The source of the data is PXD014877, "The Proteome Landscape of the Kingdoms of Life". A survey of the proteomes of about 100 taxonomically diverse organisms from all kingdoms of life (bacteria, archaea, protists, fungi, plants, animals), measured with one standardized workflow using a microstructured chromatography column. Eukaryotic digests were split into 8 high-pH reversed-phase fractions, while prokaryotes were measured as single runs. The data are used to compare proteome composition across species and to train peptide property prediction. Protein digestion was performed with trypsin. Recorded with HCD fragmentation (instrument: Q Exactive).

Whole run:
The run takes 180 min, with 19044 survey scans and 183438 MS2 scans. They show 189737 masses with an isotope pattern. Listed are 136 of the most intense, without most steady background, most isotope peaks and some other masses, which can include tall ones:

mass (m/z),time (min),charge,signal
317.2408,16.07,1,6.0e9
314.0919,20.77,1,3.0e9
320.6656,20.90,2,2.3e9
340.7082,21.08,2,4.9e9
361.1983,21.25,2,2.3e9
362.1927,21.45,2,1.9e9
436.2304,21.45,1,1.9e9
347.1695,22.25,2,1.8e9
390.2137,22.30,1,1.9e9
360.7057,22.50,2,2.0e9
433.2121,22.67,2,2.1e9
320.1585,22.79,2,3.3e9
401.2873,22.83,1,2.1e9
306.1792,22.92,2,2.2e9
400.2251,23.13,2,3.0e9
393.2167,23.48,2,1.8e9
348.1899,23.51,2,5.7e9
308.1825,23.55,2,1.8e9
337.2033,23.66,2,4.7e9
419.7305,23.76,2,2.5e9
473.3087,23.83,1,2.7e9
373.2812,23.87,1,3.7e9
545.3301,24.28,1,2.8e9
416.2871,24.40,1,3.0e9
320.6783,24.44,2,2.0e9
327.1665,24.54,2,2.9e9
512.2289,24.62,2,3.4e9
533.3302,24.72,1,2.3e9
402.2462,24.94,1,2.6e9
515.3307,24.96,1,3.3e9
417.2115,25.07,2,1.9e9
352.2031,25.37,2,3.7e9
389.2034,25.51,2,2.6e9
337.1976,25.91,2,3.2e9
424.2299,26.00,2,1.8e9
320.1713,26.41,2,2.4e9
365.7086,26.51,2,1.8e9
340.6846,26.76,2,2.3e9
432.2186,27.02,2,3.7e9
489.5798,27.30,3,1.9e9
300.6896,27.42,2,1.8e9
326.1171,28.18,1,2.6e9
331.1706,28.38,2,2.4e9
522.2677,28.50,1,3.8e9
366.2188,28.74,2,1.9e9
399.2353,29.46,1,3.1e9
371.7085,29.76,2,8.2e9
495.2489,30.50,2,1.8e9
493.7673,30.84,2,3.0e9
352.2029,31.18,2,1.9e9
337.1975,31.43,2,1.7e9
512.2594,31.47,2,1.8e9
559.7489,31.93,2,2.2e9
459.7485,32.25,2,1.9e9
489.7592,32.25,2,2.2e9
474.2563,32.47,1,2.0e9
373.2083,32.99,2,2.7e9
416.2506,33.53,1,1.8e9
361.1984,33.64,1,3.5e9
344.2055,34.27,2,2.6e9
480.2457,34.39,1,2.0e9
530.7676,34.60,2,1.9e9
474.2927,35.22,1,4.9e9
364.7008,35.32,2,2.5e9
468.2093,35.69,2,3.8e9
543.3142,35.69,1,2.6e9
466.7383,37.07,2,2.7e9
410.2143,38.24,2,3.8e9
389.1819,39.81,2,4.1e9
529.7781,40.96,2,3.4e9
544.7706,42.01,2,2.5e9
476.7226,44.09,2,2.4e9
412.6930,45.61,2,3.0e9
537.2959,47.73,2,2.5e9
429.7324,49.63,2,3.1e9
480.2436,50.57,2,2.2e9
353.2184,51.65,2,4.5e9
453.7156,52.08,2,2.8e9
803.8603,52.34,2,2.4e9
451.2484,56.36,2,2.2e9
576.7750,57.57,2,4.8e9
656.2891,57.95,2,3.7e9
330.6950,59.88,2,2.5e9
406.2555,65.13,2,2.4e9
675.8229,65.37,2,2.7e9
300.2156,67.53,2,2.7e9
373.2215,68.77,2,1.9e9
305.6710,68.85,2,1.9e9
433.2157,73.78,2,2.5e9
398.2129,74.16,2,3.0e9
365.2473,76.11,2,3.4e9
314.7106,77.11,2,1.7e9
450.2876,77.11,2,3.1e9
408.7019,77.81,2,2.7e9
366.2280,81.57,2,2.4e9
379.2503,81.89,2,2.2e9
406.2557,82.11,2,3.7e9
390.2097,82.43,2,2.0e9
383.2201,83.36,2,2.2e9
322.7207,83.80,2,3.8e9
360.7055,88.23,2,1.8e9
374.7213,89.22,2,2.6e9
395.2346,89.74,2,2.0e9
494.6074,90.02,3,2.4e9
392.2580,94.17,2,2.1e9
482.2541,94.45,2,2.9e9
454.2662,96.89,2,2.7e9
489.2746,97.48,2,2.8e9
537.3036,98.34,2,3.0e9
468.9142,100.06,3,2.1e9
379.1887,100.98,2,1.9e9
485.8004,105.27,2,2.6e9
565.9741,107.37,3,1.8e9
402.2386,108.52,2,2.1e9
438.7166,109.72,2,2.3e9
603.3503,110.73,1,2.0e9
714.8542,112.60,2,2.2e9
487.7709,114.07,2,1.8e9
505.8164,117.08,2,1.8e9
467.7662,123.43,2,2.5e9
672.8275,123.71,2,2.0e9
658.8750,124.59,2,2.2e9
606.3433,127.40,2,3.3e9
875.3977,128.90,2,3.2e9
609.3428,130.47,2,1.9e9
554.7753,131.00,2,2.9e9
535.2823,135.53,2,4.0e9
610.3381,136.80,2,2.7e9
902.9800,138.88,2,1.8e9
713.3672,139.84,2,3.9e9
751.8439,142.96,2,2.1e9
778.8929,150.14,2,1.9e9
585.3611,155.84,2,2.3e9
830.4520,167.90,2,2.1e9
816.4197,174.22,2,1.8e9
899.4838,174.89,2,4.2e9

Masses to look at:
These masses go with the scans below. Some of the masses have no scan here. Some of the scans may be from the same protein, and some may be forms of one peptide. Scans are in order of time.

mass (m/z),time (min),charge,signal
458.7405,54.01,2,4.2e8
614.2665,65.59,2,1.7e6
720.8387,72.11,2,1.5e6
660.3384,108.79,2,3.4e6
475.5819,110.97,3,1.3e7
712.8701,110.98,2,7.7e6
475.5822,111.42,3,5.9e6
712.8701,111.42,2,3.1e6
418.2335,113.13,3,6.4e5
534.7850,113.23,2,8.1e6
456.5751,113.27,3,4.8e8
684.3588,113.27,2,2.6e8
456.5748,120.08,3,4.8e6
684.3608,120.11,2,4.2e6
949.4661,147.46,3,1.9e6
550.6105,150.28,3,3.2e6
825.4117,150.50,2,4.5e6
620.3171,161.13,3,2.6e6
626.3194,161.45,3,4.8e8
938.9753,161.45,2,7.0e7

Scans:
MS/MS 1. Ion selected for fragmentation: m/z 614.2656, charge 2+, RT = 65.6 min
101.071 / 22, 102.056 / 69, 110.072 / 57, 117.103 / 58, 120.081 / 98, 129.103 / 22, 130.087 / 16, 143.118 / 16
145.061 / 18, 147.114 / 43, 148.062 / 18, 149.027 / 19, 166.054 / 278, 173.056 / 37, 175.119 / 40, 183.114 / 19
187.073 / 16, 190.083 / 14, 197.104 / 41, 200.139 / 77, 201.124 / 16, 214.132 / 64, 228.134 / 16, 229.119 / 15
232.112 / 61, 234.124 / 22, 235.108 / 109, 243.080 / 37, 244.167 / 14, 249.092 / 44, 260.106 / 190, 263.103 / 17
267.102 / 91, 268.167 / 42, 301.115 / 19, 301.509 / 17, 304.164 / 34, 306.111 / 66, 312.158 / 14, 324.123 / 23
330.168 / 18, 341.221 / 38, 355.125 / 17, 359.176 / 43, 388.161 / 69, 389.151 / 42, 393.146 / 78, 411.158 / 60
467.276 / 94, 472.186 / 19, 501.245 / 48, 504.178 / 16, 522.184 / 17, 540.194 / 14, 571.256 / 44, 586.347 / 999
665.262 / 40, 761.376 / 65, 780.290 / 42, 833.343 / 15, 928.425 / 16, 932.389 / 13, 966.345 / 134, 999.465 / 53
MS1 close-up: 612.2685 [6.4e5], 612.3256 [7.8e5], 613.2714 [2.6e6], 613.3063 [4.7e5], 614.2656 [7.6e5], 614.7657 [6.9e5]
Likeliest peptide: VC[Carbamidomethyl]VETVESGTM[Oxidation] - high
Fragment assignments: {"imm. E": 102.056, "y1": 166.054, "a2": 232.112, "y2-18": 249.092, "b2": 260.106, "y2": 267.102, "y3-18": 306.111, "int. VET-18": 312.158, "y3": 324.123, "int. VET": 330.168, "b3": 359.176, "int. C[Carbamidomethyl]VE": 389.151, "y4-18": 393.146, "y4": 411.158, "y5-18": 522.184, "y5": 540.194, "b5-18": 571.256}

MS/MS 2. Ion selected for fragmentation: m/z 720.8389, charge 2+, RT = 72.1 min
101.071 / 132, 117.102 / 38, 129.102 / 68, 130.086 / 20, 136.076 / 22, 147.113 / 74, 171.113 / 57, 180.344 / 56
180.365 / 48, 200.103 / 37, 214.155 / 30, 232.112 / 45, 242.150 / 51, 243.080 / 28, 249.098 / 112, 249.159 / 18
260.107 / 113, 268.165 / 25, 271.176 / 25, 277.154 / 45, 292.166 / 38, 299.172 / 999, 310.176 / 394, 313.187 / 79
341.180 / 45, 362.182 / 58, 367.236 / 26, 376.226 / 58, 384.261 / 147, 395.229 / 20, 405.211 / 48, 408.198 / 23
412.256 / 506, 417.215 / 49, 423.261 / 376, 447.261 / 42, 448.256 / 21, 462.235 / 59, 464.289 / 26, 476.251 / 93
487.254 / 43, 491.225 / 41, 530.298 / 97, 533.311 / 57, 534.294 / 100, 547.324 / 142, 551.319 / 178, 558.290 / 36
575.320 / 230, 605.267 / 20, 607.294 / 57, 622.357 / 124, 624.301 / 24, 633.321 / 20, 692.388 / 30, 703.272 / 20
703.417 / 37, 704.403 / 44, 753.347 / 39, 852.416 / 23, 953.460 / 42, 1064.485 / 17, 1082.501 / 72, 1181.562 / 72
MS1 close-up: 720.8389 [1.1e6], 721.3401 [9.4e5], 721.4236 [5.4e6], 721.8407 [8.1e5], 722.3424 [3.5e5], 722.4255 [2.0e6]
Against scan 1, the neutral mass is about 213.15 Da heavier. The peaks in common include scan 1's b2. Shifted by that mass: that scan's y4 to 624.301 (y6 here), y5 to 753.347 (y7 here).
Likeliest peptide: VC[Carbamidomethyl]VETVESGTMTK - fairly high
Fragment assignments: {"y1-18": 129.102, "y1-17": 130.086, "y1": 147.113, "a2": 232.112, "b2": 260.107, "y4-18": 462.235, "y6": 624.301, "y7": 753.347, "y8": 852.416, "y9": 953.460, "y10-18": 1064.485, "y10": 1082.501, "y11": 1181.562}

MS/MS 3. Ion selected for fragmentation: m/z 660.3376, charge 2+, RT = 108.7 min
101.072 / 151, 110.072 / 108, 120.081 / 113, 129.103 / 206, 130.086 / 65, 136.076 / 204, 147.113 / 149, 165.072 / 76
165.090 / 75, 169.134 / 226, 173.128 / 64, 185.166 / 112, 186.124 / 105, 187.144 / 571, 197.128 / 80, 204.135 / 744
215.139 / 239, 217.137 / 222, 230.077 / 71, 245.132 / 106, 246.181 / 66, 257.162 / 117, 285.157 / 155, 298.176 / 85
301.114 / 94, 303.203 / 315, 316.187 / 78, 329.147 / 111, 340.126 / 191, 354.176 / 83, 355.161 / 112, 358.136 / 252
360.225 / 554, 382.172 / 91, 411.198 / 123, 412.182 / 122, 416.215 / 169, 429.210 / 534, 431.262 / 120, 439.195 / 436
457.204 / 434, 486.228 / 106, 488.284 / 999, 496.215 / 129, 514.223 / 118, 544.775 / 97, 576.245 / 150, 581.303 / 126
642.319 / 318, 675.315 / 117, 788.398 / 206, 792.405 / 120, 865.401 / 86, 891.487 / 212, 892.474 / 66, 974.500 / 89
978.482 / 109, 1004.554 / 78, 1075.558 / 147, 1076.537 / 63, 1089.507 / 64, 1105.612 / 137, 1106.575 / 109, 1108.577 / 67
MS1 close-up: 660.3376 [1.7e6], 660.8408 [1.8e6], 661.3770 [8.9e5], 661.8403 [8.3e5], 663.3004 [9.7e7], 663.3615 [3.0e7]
Likeliest peptide: LMTSVLVC[Carbamidomethyl]PDGK - high
Fragment assignments: {"y1-18": 129.103, "y1-17": 130.086, "y1": 147.113, "y2-18": 186.124, "y2": 204.135, "a2": 217.137, "b2": 245.132, "y4": 416.215, "y5": 576.245, "y6": 675.315, "y7": 788.398, "y9": 974.500}

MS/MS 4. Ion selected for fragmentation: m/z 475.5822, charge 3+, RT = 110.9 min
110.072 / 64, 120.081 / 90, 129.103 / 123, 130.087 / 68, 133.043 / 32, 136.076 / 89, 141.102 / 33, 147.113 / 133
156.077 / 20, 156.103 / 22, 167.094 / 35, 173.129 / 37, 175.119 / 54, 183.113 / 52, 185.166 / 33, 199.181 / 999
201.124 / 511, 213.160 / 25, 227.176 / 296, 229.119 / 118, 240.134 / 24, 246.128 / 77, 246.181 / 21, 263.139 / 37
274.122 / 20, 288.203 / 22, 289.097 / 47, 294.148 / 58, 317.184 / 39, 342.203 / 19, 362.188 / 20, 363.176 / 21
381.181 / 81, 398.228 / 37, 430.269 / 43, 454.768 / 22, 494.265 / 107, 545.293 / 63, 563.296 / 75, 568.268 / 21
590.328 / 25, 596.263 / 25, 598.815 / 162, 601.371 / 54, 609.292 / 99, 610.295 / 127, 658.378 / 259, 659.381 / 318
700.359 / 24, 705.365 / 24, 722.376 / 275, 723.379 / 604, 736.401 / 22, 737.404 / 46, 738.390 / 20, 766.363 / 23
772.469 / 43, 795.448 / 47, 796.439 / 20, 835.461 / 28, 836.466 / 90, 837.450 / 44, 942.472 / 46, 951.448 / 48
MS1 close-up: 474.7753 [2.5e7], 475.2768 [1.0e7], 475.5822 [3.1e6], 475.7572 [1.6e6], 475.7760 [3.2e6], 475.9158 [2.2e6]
Likeliest peptide: DLAGC[Carbamidomethyl]IH[Carbamidomethyl]GLANVK - low
Fragment assignments: {"imm. H": 110.072, "y1-18": 129.103, "y1-17": 130.087, "imm. C(cam)": 133.043, "y1": 147.113, "a2": 201.124, "b2": 229.119, "y2": 246.181, "int. AGC[Carbamidomethyl]": 289.097, "y7^2": 398.228, "y8^2": 454.768, "y10^2": 563.296, "y11^2": 598.815, "y6": 601.371, "y7": 795.448}

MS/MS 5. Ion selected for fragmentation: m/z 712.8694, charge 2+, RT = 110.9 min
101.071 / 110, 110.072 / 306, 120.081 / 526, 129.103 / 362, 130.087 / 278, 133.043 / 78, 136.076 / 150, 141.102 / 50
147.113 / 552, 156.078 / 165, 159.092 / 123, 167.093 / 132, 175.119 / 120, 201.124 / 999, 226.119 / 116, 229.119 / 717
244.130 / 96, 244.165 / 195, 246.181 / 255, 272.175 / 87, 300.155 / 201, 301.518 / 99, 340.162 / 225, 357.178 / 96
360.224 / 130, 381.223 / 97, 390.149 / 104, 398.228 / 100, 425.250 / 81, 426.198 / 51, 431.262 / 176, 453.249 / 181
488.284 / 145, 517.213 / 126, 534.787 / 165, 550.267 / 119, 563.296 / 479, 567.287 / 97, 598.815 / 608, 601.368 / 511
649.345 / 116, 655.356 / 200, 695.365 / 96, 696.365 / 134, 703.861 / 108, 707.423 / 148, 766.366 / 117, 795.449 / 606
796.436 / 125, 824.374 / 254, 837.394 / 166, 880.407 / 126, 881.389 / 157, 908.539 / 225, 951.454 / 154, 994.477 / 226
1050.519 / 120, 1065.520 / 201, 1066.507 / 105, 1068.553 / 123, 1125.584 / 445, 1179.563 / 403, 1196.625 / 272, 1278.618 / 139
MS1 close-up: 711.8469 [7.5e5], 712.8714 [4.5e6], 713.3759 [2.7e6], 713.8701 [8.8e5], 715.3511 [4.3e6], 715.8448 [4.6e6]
Likeliest peptide: DLAGC[Carbamidomethyl]IH[Carbamidomethyl]GLANVK - fairly high
Fragment assignments: {"imm. H": 110.072, "y1-18": 129.103, "y1-17": 130.087, "imm. C(cam)": 133.043, "y1": 147.113, "a2": 201.124, "b2": 229.119, "y2": 246.181, "b3": 300.155, "b4": 357.178, "y3": 360.224, "y7^2": 398.228, "y4": 431.262, "b5": 517.213, "y9^2": 534.787, "y10^2": 563.296, "y11^2": 598.815, "y6": 601.368, "y12^2": 655.356, "precursor-18^2": 703.861, "y7": 795.449, "b7": 824.374, "b8": 881.389, "y8": 908.539, "b9": 994.477, "b10": 1065.520, "y10": 1125.584, "b11": 1179.563, "y11": 1196.625, "b12": 1278.618}

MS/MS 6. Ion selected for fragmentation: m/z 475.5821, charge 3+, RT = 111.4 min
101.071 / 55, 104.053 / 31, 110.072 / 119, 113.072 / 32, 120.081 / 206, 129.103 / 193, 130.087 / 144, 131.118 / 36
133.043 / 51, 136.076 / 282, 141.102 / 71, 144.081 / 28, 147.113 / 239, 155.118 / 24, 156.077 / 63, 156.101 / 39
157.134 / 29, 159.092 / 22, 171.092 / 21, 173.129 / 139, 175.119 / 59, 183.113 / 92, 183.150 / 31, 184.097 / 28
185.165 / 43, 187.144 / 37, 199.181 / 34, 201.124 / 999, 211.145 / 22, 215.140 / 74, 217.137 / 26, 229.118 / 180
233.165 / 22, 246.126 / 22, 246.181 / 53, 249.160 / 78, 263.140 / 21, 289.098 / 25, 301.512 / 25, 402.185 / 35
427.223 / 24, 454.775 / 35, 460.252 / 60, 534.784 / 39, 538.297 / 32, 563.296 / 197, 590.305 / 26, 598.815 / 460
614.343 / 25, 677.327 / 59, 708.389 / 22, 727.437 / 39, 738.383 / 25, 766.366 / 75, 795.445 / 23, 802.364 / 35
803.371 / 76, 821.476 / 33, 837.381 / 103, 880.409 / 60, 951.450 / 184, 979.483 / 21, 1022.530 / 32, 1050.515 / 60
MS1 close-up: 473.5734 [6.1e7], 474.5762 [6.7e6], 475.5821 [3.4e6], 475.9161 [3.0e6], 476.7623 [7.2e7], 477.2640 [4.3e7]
Same neutral mass as scan 5, in a different charge state and at about the same time. Shared peaks include scan 5's b2, y1, y2, y7, y9^2, y10^2 and y11^2.
Likeliest peptide: DLAGC[Carbamidomethyl]IH[Carbamidomethyl]GLANVK - medium
Fragment assignments: {"imm. H": 110.072, "y1-18": 129.103, "y1-17": 130.087, "imm. C(cam)": 133.043, "y1": 147.113, "a2": 201.124, "b2": 229.118, "y2": 246.181, "int. AGC[Carbamidomethyl]": 289.098, "y8^2": 454.775, "y9^2": 534.784, "y10^2": 563.296, "y11-17^2": 590.305, "y11^2": 598.815, "y7": 795.445}

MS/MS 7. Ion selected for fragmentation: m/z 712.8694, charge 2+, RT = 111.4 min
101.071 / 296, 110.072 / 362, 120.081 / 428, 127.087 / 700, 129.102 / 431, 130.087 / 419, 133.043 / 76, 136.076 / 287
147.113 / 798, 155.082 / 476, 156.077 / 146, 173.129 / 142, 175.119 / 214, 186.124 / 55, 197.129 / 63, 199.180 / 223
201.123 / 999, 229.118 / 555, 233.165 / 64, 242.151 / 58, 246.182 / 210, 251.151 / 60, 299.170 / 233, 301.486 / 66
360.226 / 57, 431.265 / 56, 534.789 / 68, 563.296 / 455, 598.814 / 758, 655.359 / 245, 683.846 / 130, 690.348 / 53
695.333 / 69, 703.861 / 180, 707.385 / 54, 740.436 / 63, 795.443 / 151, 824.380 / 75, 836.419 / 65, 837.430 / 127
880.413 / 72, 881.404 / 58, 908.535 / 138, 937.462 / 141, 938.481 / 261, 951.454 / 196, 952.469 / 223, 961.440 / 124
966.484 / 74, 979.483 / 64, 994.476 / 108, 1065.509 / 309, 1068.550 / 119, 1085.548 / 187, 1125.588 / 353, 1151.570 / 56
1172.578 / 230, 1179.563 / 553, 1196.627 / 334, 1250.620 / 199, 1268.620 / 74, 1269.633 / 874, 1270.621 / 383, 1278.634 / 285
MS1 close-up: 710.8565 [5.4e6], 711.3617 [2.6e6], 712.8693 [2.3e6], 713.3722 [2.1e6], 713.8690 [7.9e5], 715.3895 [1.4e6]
The same precursor as scan 5. Recurring here: scan 5's y7, y8, y9^2, y10, y10^2, y11, y11^2 and y12^2.
Likeliest peptide: DLAGC[Carbamidomethyl]IH[Carbamidomethyl]GLANVK - fairly high
Fragment assignments: {"imm. H": 110.072, "y1-18": 129.102, "y1-17": 130.087, "imm. C(cam)": 133.043, "y1": 147.113, "a2": 201.123, "b2": 229.118, "int. LAG": 242.151, "y2": 246.182, "int. LAN": 299.170, "y3": 360.226, "y4": 431.265, "y9^2": 534.789, "y10^2": 563.296, "y11^2": 598.814, "y12^2": 655.359, "precursor-18^2": 703.861, "y7": 795.443, "b7": 824.380, "b8": 881.404, "y8": 908.535, "a9": 966.484, "b9": 994.476, "b10": 1065.509, "y9": 1068.550, "y10": 1125.588, "a11": 1151.570, "b11": 1179.563, "y11": 1196.627, "b12": 1278.634}

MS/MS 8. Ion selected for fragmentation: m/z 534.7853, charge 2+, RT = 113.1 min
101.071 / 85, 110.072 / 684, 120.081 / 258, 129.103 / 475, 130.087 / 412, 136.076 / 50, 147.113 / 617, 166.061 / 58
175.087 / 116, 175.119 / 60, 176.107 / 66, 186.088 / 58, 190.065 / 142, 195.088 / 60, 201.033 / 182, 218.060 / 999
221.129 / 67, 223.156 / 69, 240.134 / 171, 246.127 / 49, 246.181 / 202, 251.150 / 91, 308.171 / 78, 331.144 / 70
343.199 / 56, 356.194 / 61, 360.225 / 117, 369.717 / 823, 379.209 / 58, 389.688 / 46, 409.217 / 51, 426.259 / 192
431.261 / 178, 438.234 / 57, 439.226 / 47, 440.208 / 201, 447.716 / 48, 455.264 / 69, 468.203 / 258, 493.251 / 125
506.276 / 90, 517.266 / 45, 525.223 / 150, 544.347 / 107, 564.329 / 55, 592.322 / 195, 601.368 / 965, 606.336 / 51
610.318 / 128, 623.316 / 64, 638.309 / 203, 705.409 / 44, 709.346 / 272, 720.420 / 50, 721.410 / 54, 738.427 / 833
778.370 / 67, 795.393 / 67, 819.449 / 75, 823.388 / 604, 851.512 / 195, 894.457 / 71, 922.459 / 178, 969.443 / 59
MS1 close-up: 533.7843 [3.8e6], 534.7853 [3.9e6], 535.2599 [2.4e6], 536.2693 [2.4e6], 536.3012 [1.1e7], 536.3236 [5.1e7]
Against scan 5, the neutral mass is about 356.17 Da lighter. Recurring here: scan 5's y1, y2, y3, y4 and y6. Moved by the same mass: that scan's b7 to 468.203 (b4 here), b8 to 525.223 (b5 here), b9 to 638.309 (b6 here), b10 to 709.346 (b7 here), b11 to 823.388 (b8 here).
Likeliest peptide: GC[Carbamidomethyl]IHGLANVK - high
Fragment assignments: {"imm. H": 110.072, "y1-18": 129.103, "y1-17": 130.087, "y1": 147.113, "int. AN": 186.088, "a2": 190.065, "int. HG": 195.088, "b2": 218.060, "int. IH-28": 223.156, "y2": 246.181, "int. IH": 251.150, "int. IHG": 308.171, "b3": 331.144, "y3-17": 343.199, "int. GLAN": 356.194, "y3": 360.225, "y7^2": 369.717, "int. HGLA": 379.209, "y8^2": 426.259, "y4": 431.261, "a4": 440.208, "b4": 468.203, "y9^2": 506.276, "b5": 525.223, "y5": 544.347, "y6": 601.368, "a6": 610.318, "b6": 638.309, "b7": 709.346, "y7": 738.427, "a8": 795.393, "b8": 823.388, "y8": 851.512, "a9": 894.457, "b9": 922.459}

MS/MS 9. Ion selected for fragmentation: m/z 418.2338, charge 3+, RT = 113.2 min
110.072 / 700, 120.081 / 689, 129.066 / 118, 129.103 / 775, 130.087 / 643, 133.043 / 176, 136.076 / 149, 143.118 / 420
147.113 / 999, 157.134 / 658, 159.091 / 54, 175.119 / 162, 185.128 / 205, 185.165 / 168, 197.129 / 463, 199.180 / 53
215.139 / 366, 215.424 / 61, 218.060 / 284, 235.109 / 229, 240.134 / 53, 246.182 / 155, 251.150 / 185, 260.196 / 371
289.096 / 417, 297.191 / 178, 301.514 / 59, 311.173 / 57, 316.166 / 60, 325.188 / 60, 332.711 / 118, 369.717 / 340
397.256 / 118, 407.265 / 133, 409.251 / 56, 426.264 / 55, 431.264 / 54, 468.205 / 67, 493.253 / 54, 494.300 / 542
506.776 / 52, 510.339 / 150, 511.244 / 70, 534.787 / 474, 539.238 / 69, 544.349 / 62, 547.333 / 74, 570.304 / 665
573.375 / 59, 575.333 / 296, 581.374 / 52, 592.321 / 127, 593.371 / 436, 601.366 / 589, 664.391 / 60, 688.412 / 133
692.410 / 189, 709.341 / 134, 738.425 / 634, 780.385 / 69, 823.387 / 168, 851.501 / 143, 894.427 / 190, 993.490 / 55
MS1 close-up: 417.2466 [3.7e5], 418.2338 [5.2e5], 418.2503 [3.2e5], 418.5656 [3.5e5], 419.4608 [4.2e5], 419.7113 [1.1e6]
Against scan 5, this peptide measures about 172.04 Da lighter. Recurring here: scan 5's y1, y2, y4 and y6. Shifted by that mass: that scan's b4 to 185.128 (b2 here), b8 to 709.341 (b7 here).
Likeliest peptide: LAGC[Carbamidomethyl]IHGLANVK - high
Fragment assignments: {"imm. H": 110.072, "int. AG": 129.066, "y1-18": 129.103, "y1-17": 130.087, "imm. C(cam)": 133.043, "y1": 147.113, "a2": 157.134, "b2": 185.128, "int. GC[Carbamidomethyl]": 218.060, "y2": 246.182, "int. IH": 251.150, "int. AGC[Carbamidomethyl]": 289.096, "y7^2": 369.717, "y8^2": 426.264, "y4": 431.264, "int. GC[Carbamidomethyl]IH": 468.205, "y10^2": 534.787, "y5": 544.349, "y11^2": 570.304, "y6": 601.366, "b7": 709.341, "y7": 738.425, "y8": 851.501}

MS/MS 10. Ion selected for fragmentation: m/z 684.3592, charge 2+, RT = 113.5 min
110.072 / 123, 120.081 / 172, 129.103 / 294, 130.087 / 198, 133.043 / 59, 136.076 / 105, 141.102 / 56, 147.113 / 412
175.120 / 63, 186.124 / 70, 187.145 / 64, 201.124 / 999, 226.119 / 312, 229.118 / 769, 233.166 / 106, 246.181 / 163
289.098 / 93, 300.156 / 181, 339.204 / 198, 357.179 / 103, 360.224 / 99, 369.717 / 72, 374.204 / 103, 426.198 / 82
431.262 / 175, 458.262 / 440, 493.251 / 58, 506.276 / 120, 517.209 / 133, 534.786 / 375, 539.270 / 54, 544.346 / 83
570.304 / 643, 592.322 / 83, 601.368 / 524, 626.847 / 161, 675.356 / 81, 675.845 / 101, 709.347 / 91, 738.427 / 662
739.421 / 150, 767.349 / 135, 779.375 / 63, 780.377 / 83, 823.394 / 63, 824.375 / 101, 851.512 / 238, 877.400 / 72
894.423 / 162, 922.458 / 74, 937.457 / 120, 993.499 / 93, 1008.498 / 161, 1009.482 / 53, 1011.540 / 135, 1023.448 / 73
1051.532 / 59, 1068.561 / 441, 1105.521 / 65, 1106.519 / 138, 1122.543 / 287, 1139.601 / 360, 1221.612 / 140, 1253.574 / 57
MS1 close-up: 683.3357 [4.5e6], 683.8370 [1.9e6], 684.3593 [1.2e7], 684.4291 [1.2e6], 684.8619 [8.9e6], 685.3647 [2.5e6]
Compared with scan 5, the neutral mass is about 57.02 Da lighter. Recurring here: that scan's b3, b4, b5, y1, y2, y3, y4 and y6. Moved by the same mass: that scan's b7 to 767.349, b8 to 824.375, b9 to 937.457, b10 to 1008.498, b11 to 1122.543.
Likeliest peptide: DLAGC[Carbamidomethyl]IHGLANVK - high
Fragment assignments: {"imm. H": 110.072, "y1-18": 129.103, "y1-17": 130.087, "imm. C(cam)": 133.043, "y1": 147.113, "a2": 201.124, "b2": 229.118, "y2": 246.181, "int. AGC[Carbamidomethyl]": 289.098, "b3": 300.156, "b4": 357.179, "y3": 360.224, "y7^2": 369.717, "y4": 431.262, "y9^2": 506.276, "b5": 517.209, "y10^2": 534.786, "y5": 544.346, "y11^2": 570.304, "y6": 601.368, "y12^2": 626.847, "precursor-18^2": 675.356, "precursor-17^2": 675.845, "y7": 738.427, "b7": 767.349, "b8": 824.375, "y8": 851.512, "b9": 937.457, "b10": 1008.498, "y9": 1011.540, "y10-17": 1051.532, "y10": 1068.561, "b11-17": 1105.521, "b11": 1122.543, "y11": 1139.601, "b12": 1221.612}

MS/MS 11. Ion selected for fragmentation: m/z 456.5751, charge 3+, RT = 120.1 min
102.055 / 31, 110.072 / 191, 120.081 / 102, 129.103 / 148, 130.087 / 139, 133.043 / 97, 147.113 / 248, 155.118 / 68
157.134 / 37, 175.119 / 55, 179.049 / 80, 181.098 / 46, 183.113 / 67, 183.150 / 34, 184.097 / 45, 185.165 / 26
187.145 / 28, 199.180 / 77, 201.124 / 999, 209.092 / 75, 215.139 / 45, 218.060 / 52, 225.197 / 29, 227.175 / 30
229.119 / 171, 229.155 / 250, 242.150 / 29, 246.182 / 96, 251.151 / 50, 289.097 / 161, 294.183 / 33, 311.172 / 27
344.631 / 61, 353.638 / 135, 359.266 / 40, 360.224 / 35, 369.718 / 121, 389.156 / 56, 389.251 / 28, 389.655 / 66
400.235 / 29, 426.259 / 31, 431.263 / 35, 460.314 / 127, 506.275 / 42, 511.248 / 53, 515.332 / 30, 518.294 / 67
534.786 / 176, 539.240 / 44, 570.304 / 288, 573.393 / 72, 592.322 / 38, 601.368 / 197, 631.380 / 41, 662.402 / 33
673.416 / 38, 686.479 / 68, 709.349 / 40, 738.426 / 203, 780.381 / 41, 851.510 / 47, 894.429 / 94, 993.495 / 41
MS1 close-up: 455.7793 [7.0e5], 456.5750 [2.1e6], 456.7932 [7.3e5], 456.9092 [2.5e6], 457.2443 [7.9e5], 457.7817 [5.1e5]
The same neutral mass as scan 10, in a different charge state, but 7 min later. The peaks in common include that scan's y4, y6, y7, y7^2, y8, y9^2, y10^2 and y11^2.
Likeliest peptide: DLAGC[Carbamidomethyl]IHGLANVK - high
Fragment assignments: {"imm. H": 110.072, "y1-18": 129.103, "y1-17": 130.087, "imm. C(cam)": 133.043, "y1": 147.113, "a2": 201.124, "int. GC[Carbamidomethyl]": 218.060, "b2": 229.119, "y2-17": 229.155, "int. LAG": 242.150, "y2": 246.182, "int. IH": 251.151, "int. AGC[Carbamidomethyl]": 289.097, "y3": 360.224, "y7^2": 369.718, "y8^2": 426.259, "y4": 431.263, "y9^2": 506.275, "y10^2": 534.786, "y11^2": 570.304, "y6": 601.368, "y7": 738.426, "y8": 851.510}

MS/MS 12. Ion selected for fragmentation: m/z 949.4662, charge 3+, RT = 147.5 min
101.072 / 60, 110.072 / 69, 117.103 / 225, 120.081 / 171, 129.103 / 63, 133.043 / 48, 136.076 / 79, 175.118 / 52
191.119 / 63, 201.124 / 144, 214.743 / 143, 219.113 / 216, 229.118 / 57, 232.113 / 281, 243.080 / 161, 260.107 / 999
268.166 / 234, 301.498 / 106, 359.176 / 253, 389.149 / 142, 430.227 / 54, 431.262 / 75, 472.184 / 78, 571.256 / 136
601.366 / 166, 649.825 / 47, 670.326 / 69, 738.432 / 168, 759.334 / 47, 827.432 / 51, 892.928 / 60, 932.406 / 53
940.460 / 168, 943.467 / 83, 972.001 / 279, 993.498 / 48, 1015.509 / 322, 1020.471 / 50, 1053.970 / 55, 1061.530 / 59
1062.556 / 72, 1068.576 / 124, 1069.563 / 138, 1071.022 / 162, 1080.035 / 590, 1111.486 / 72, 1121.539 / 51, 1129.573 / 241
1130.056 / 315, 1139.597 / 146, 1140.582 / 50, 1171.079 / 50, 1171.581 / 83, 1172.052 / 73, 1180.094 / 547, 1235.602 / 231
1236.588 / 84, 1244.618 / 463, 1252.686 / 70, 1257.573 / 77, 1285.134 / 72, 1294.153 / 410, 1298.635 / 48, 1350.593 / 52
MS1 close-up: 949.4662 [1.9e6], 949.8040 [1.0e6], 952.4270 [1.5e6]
Compared with scan 10, the neutral mass is about 1478.67 Da heavier. The peaks in common include scan 10's y4, y6, y7, y10 and y11.
Likeliest peptide: VC[Carbamidomethyl]VETVESGTMTK[Carbamidomethyl]DLAGC[Carbamidomethyl]IHGLANVK - medium
Fragment assignments: {"imm. H": 110.072, "y1-18": 129.103, "imm. C(cam)": 133.043, "int. TV": 201.124, "int. VE": 229.118, "a2": 232.113, "b2": 260.107, "b3": 359.176, "int. C[Carbamidomethyl]VE": 389.149, "y4": 431.262, "b5-18": 571.256, "y6": 601.366, "b6-18": 670.326, "y7": 738.432, "y15^2": 827.432, "y18^2": 972.001, "y19^2": 1015.509, "y10": 1068.576, "y20-18^2": 1071.022, "y20^2": 1080.035, "y21^2": 1129.573, "y11": 1139.597, "y22-18^2": 1171.079, "y22-17^2": 1171.581, "y22^2": 1180.094, "y23-18^2": 1235.602, "y23^2": 1244.618, "y12": 1252.686, "y24-18^2": 1285.134, "y24^2": 1294.153}

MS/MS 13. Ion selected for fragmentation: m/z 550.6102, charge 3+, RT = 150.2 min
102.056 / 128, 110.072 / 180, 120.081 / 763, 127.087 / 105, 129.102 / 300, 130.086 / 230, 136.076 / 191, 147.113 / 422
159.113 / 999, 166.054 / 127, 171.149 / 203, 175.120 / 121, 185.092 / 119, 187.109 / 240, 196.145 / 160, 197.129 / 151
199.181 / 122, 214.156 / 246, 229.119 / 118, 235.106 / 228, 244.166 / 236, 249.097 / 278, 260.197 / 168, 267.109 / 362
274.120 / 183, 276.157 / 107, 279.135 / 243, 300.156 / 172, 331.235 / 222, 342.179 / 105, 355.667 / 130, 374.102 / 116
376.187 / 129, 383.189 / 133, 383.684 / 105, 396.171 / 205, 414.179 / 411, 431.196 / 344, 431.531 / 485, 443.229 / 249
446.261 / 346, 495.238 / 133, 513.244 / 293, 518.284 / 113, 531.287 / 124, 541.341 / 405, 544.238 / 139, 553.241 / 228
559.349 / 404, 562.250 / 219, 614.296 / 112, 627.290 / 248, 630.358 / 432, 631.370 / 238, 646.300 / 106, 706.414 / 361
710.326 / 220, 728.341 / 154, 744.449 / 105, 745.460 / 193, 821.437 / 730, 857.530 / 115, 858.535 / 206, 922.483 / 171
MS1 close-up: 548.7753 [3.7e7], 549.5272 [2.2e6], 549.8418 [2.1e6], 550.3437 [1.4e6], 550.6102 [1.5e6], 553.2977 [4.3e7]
Likeliest peptide: EHFVNTTDFLDAIK - high
Fragment assignments: {"a1": 102.056, "imm. H": 110.072, "imm. F": 120.081, "y1-18": 129.102, "y1-17": 130.086, "y1": 147.113, "int. LD": 229.119, "b2-18": 249.097, "y2": 260.197, "b2": 267.109, "int. LDA": 300.156, "y3": 331.235, "b6-18^2": 355.667, "int. DFL": 376.187, "b3-18": 396.171, "b3": 414.179, "y4": 446.261, "b4-18": 495.238, "b4": 513.244, "y5-18": 541.341, "y5": 559.349, "b5": 627.290, "y6": 706.414, "b6-18": 710.326, "b6": 728.341, "y7": 821.437, "y8": 922.483}

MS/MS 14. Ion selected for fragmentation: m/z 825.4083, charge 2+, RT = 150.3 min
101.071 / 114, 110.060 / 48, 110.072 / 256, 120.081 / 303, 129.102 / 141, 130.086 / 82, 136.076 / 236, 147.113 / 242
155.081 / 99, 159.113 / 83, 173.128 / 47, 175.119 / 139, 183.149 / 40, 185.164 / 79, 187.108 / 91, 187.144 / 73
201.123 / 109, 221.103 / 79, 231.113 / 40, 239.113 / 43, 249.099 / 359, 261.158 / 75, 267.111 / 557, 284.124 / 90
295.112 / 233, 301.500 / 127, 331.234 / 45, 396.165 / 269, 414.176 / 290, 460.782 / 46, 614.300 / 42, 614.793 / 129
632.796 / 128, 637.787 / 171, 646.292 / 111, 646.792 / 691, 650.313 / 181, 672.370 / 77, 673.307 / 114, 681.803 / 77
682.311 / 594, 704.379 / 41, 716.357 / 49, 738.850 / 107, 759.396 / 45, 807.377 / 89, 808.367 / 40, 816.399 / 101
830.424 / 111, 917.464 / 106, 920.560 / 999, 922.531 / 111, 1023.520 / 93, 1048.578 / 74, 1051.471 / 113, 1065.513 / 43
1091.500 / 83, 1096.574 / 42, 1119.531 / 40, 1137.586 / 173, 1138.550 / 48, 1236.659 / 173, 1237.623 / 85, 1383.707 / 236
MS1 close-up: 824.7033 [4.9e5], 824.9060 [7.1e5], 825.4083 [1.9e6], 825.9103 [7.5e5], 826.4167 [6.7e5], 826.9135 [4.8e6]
The same neutral mass as scan 13, in a different charge state and at about the same time. Recurring here: that scan's b2, b3, y1 and y3.
Likeliest peptide: EHFVNTTDFLDAIK - high
Fragment assignments: {"imm. H": 110.072, "imm. F": 120.081, "y1-18": 129.102, "y1-17": 130.086, "y1": 147.113, "a2": 239.113, "b2-18": 249.099, "b2": 267.111, "y3": 331.234, "b3-18": 396.165, "b3": 414.176, "precursor-18^2": 816.399, "y9": 1023.520, "b9": 1091.500, "y10": 1137.586, "y11": 1236.659, "y12": 1383.707}

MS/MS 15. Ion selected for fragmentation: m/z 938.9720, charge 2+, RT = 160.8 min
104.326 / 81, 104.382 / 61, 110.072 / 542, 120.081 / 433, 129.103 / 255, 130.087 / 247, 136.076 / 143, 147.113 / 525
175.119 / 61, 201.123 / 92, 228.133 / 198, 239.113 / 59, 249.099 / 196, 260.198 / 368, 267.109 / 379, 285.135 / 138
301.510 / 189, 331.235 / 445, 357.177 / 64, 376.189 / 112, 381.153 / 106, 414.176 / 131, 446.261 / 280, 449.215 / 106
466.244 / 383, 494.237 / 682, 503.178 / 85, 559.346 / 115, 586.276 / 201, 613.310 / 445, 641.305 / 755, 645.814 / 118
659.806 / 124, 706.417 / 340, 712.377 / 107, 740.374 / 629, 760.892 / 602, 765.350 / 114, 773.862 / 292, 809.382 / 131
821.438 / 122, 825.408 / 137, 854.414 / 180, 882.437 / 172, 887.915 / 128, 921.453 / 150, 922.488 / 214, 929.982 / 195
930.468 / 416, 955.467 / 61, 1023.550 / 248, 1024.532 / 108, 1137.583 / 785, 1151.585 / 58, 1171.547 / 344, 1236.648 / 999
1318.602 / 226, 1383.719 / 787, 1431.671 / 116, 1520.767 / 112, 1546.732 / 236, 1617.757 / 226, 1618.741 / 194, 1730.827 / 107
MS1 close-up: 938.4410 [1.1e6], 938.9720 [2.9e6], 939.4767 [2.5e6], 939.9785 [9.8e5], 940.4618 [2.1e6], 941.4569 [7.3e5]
Against scan 13, this peptide measures about 227.12 Da heavier. The peaks in common include that scan's y1, y2, y3, y4, y5, y6, y7 and y8. Shifted by that mass: scan 13's b2 to 494.237 (b4 here), b3 to 641.305 (b5 here), b4 to 740.374 (b6 here), b5 to 854.414 (b7 here), b6 to 955.467 (b8 here).
Likeliest peptide: LNEHFVNTTDFLDAIK - high
Fragment assignments: {"imm. H": 110.072, "imm. F": 120.081, "y1-18": 129.103, "y1-17": 130.087, "y1": 147.113, "b2": 228.133, "int. EH-28": 239.113, "int. EH-18": 249.099, "y2": 260.198, "int. EH": 267.109, "int. HF": 285.135, "y3": 331.235, "b3": 357.177, "int. DFL": 376.189, "int. NEH": 381.153, "int. EHF": 414.176, "y4": 446.261, "a4": 466.244, "b4": 494.237, "y5": 559.346, "b10^2": 586.276, "a5": 613.310, "b5": 641.305, "b11^2": 659.806, "y6": 706.417, "a6": 712.377, "b6": 740.374, "y13^2": 760.892, "b13-17^2": 765.350, "b13^2": 773.862, "b14^2": 809.382, "y7": 821.438, "y14^2": 825.408, "b7": 854.414, "y15^2": 882.437, "y8": 922.488, "precursor-18^2": 929.982, "precursor-17^2": 930.468, "b8": 955.467, "y9": 1023.550, "y10": 1137.583, "b10": 1171.547, "y11": 1236.648, "b11": 1318.602, "y12": 1383.719, "y13": 1520.767, "b13": 1546.732, "b14": 1617.757, "b15": 1730.827}

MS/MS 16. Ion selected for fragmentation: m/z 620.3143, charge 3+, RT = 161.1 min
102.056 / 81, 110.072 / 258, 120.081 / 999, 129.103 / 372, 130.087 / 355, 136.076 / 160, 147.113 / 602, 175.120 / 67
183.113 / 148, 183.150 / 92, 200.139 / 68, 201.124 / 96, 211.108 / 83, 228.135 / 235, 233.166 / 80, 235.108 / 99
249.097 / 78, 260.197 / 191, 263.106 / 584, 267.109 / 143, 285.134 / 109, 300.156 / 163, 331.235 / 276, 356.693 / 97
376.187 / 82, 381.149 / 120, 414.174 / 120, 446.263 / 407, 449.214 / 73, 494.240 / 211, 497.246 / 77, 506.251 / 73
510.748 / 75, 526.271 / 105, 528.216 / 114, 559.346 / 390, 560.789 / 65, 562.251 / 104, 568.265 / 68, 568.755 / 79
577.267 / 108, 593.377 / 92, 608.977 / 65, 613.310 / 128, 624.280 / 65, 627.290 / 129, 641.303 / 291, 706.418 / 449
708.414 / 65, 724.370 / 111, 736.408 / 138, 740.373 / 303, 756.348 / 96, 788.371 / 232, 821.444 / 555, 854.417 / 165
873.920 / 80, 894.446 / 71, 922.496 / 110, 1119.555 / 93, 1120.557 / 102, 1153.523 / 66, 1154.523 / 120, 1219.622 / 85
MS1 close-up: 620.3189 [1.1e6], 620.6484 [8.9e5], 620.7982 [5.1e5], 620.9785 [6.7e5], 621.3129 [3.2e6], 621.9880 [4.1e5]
Compared with scan 15, the neutral mass is about 18.01 Da lighter. The peaks in common include scan 15's y1, y2, y3, y4, y5, y6, y7 and y8. Shifted by that mass, divided by the ion's charge: scan 15's b10 to 1153.523, b10^2 to 577.267, y10 to 1119.555.
Likeliest peptide: LNEHFVNT[Dehydrated]TDFLDAIK - medium; LNEHFVNTT[Dehydrated]DFLDAIK - very low
Same sequence; the site is what is uncertain.
Fragment assignments (first sequence): {"imm. E": 102.056, "imm. H": 110.072, "imm. F": 120.081, "y1-18": 129.103, "y1-17": 130.087, "y1": 147.113, "a2": 200.139, "b2-17": 211.108, "b2": 228.135, "int. EH-18": 249.097, "y2": 260.197, "int. EH": 267.109, "int. HF": 285.134, "int. LDA": 300.156, "y3": 331.235, "int. DFL": 376.187, "y4": 446.263, "b4": 494.240, "b9-18^2": 510.748, "y5": 559.346, "b10-18^2": 568.265, "b10-17^2": 568.755, "b10^2": 577.267, "a5": 613.310, "b5-17": 624.280, "b5": 641.303, "y6": 706.418, "b6": 740.373, "b13-17^2": 756.348, "y7": 821.444, "b7": 854.417, "y8": 922.496, "y10": 1119.555, "y10+i": 1120.557, "b10": 1153.523}

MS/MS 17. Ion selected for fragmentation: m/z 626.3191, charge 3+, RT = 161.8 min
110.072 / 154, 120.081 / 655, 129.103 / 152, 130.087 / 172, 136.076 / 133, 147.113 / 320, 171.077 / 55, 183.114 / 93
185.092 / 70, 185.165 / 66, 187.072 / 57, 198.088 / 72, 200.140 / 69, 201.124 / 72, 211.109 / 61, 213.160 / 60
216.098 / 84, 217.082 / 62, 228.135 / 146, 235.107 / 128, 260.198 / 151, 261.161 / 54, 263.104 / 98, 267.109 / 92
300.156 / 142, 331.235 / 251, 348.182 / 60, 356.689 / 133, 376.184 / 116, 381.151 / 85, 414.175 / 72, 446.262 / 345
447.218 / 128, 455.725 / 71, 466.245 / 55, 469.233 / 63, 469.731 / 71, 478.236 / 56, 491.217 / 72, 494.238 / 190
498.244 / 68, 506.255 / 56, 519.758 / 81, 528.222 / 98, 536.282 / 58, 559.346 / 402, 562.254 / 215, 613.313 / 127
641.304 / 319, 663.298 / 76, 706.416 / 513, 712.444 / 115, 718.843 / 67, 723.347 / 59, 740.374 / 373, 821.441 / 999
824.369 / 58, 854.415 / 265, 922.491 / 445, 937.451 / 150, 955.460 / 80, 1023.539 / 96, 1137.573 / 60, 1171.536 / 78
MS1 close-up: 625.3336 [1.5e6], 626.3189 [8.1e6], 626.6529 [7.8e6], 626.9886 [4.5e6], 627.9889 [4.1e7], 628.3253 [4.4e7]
Same neutral mass as scan 15, in a different charge state. The peaks in common include that scan's y3, y4, y5, y6, y7, y8, y9 and y10.
Likeliest peptide: LNEHFVNTTDFLDAIK - high
Fragment assignments: {"imm. H": 110.072, "imm. F": 120.081, "y1-18": 129.103, "y1-17": 130.087, "y1": 147.113, "int. DA": 187.072, "int. NT-18": 198.088, "a2": 200.140, "b2-17": 211.109, "int. NT": 216.098, "int. TD": 217.082, "b2": 228.135, "int. DF-28": 235.107, "y2": 260.198, "int. FL": 261.161, "int. DF": 263.104, "int. EH": 267.109, "int. LDA": 300.156, "y3": 331.235, "int. NEH": 381.151, "int. EHF": 414.175, "y4": 446.262, "a4": 466.245, "b8-18^2": 469.233, "b8-18^2+i": 469.731, "b8^2": 478.236, "int. DFLD": 491.217, "b4": 494.238, "int. HFVN": 498.244, "b9-18^2": 519.758, "int. NEHF": 528.222, "y5": 559.346, "a5": 613.313, "b5": 641.304, "y6": 706.416, "b6-17": 723.347, "b6": 740.374, "y7": 821.441, "b7": 854.415, "y8": 922.491, "b8-18": 937.451, "b8": 955.460, "y9": 1023.539, "y10": 1137.573, "b10": 1171.536}

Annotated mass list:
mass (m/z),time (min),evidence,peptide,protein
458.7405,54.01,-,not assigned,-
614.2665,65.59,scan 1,VC[Carbamidomethyl]VETVESGTM[Oxidation],Isocitrate dehydrogenase [NADP] (Q5ZL82)
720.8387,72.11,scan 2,VC[Carbamidomethyl]VETVESGTMTK,Isocitrate dehydrogenase [NADP] (Q5ZL82)
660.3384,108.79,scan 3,LMTSVLVC[Carbamidomethyl]PDGK,Isocitrate dehydrogenase [NADP] (Q5ZL82) (or a close relative)
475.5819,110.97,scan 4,DLAGC[Carbamidomethyl]IH[Carbamidomethyl]GLANVK (only a guess),"Isocitrate dehydrogenase [NADP] (Q5ZL82), if the peptide is right"
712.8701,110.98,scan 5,DLAGC[Carbamidomethyl]IH[Carbamidomethyl]GLANVK,Isocitrate dehydrogenase [NADP] (Q5ZL82)
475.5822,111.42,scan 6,DLAGC[Carbamidomethyl]IH[Carbamidomethyl]GLANVK (uncertain),"Isocitrate dehydrogenase [NADP] (Q5ZL82), if the peptide is right"
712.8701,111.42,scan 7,DLAGC[Carbamidomethyl]IH[Carbamidomethyl]GLANVK,Isocitrate dehydrogenase [NADP] (Q5ZL82)
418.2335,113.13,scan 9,LAGC[Carbamidomethyl]IHGLANVK,Isocitrate dehydrogenase [NADP] (Q5ZL82)
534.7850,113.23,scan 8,GC[Carbamidomethyl]IHGLANVK,Isocitrate dehydrogenase [NADP] (Q5ZL82)
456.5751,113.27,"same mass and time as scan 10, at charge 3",DLAGC[Carbamidomethyl]IHGLANVK,Isocitrate dehydrogenase [NADP] (Q5ZL82)
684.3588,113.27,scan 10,DLAGC[Carbamidomethyl]IHGLANVK,Isocitrate dehydrogenase [NADP] (Q5ZL82)
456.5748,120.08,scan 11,DLAGC[Carbamidomethyl]IHGLANVK,Isocitrate dehydrogenase [NADP] (Q5ZL82)
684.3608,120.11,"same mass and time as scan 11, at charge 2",DLAGC[Carbamidomethyl]IHGLANVK,Isocitrate dehydrogenase [NADP] (Q5ZL82)
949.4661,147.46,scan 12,VC[Carbamidomethyl]VETVESGTMTK[Carbamidomethyl]DLAGC[Carbamidomethyl]IHGLANVK (uncertain),"Isocitrate dehydrogenase [NADP] (Q5ZL82), if the peptide is right"
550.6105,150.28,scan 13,EHFVNTTDFLDAIK,Isocitrate dehydrogenase [NADP] (Q5ZL82)
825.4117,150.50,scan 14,EHFVNTTDFLDAIK,Isocitrate dehydrogenase [NADP] (Q5ZL82)
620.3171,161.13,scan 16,LNEHFVNT[Dehydrated]TDFLDAIK (site uncertain),Isocitrate dehydrogenase [NADP] (Q5ZL82)
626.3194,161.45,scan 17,LNEHFVNTTDFLDAIK,Isocitrate dehydrogenase [NADP] (Q5ZL82)
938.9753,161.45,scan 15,LNEHFVNTTDFLDAIK,Isocitrate dehydrogenase [NADP] (Q5ZL82)

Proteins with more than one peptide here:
- Scans 1, 2, 3, 5, 7, 8, 9, 10, 11, 13, 14, 15, 16 and 17: 8 peptides of Isocitrate dehydrogenase [NADP] (RCJMB04_7e11, Q5ZL82). These scans cover residues 329-340 and 401-442 of its 452 residues. 1 of the peptides could also come from a close relative. Scans 4, 6 and 12 may belong here too.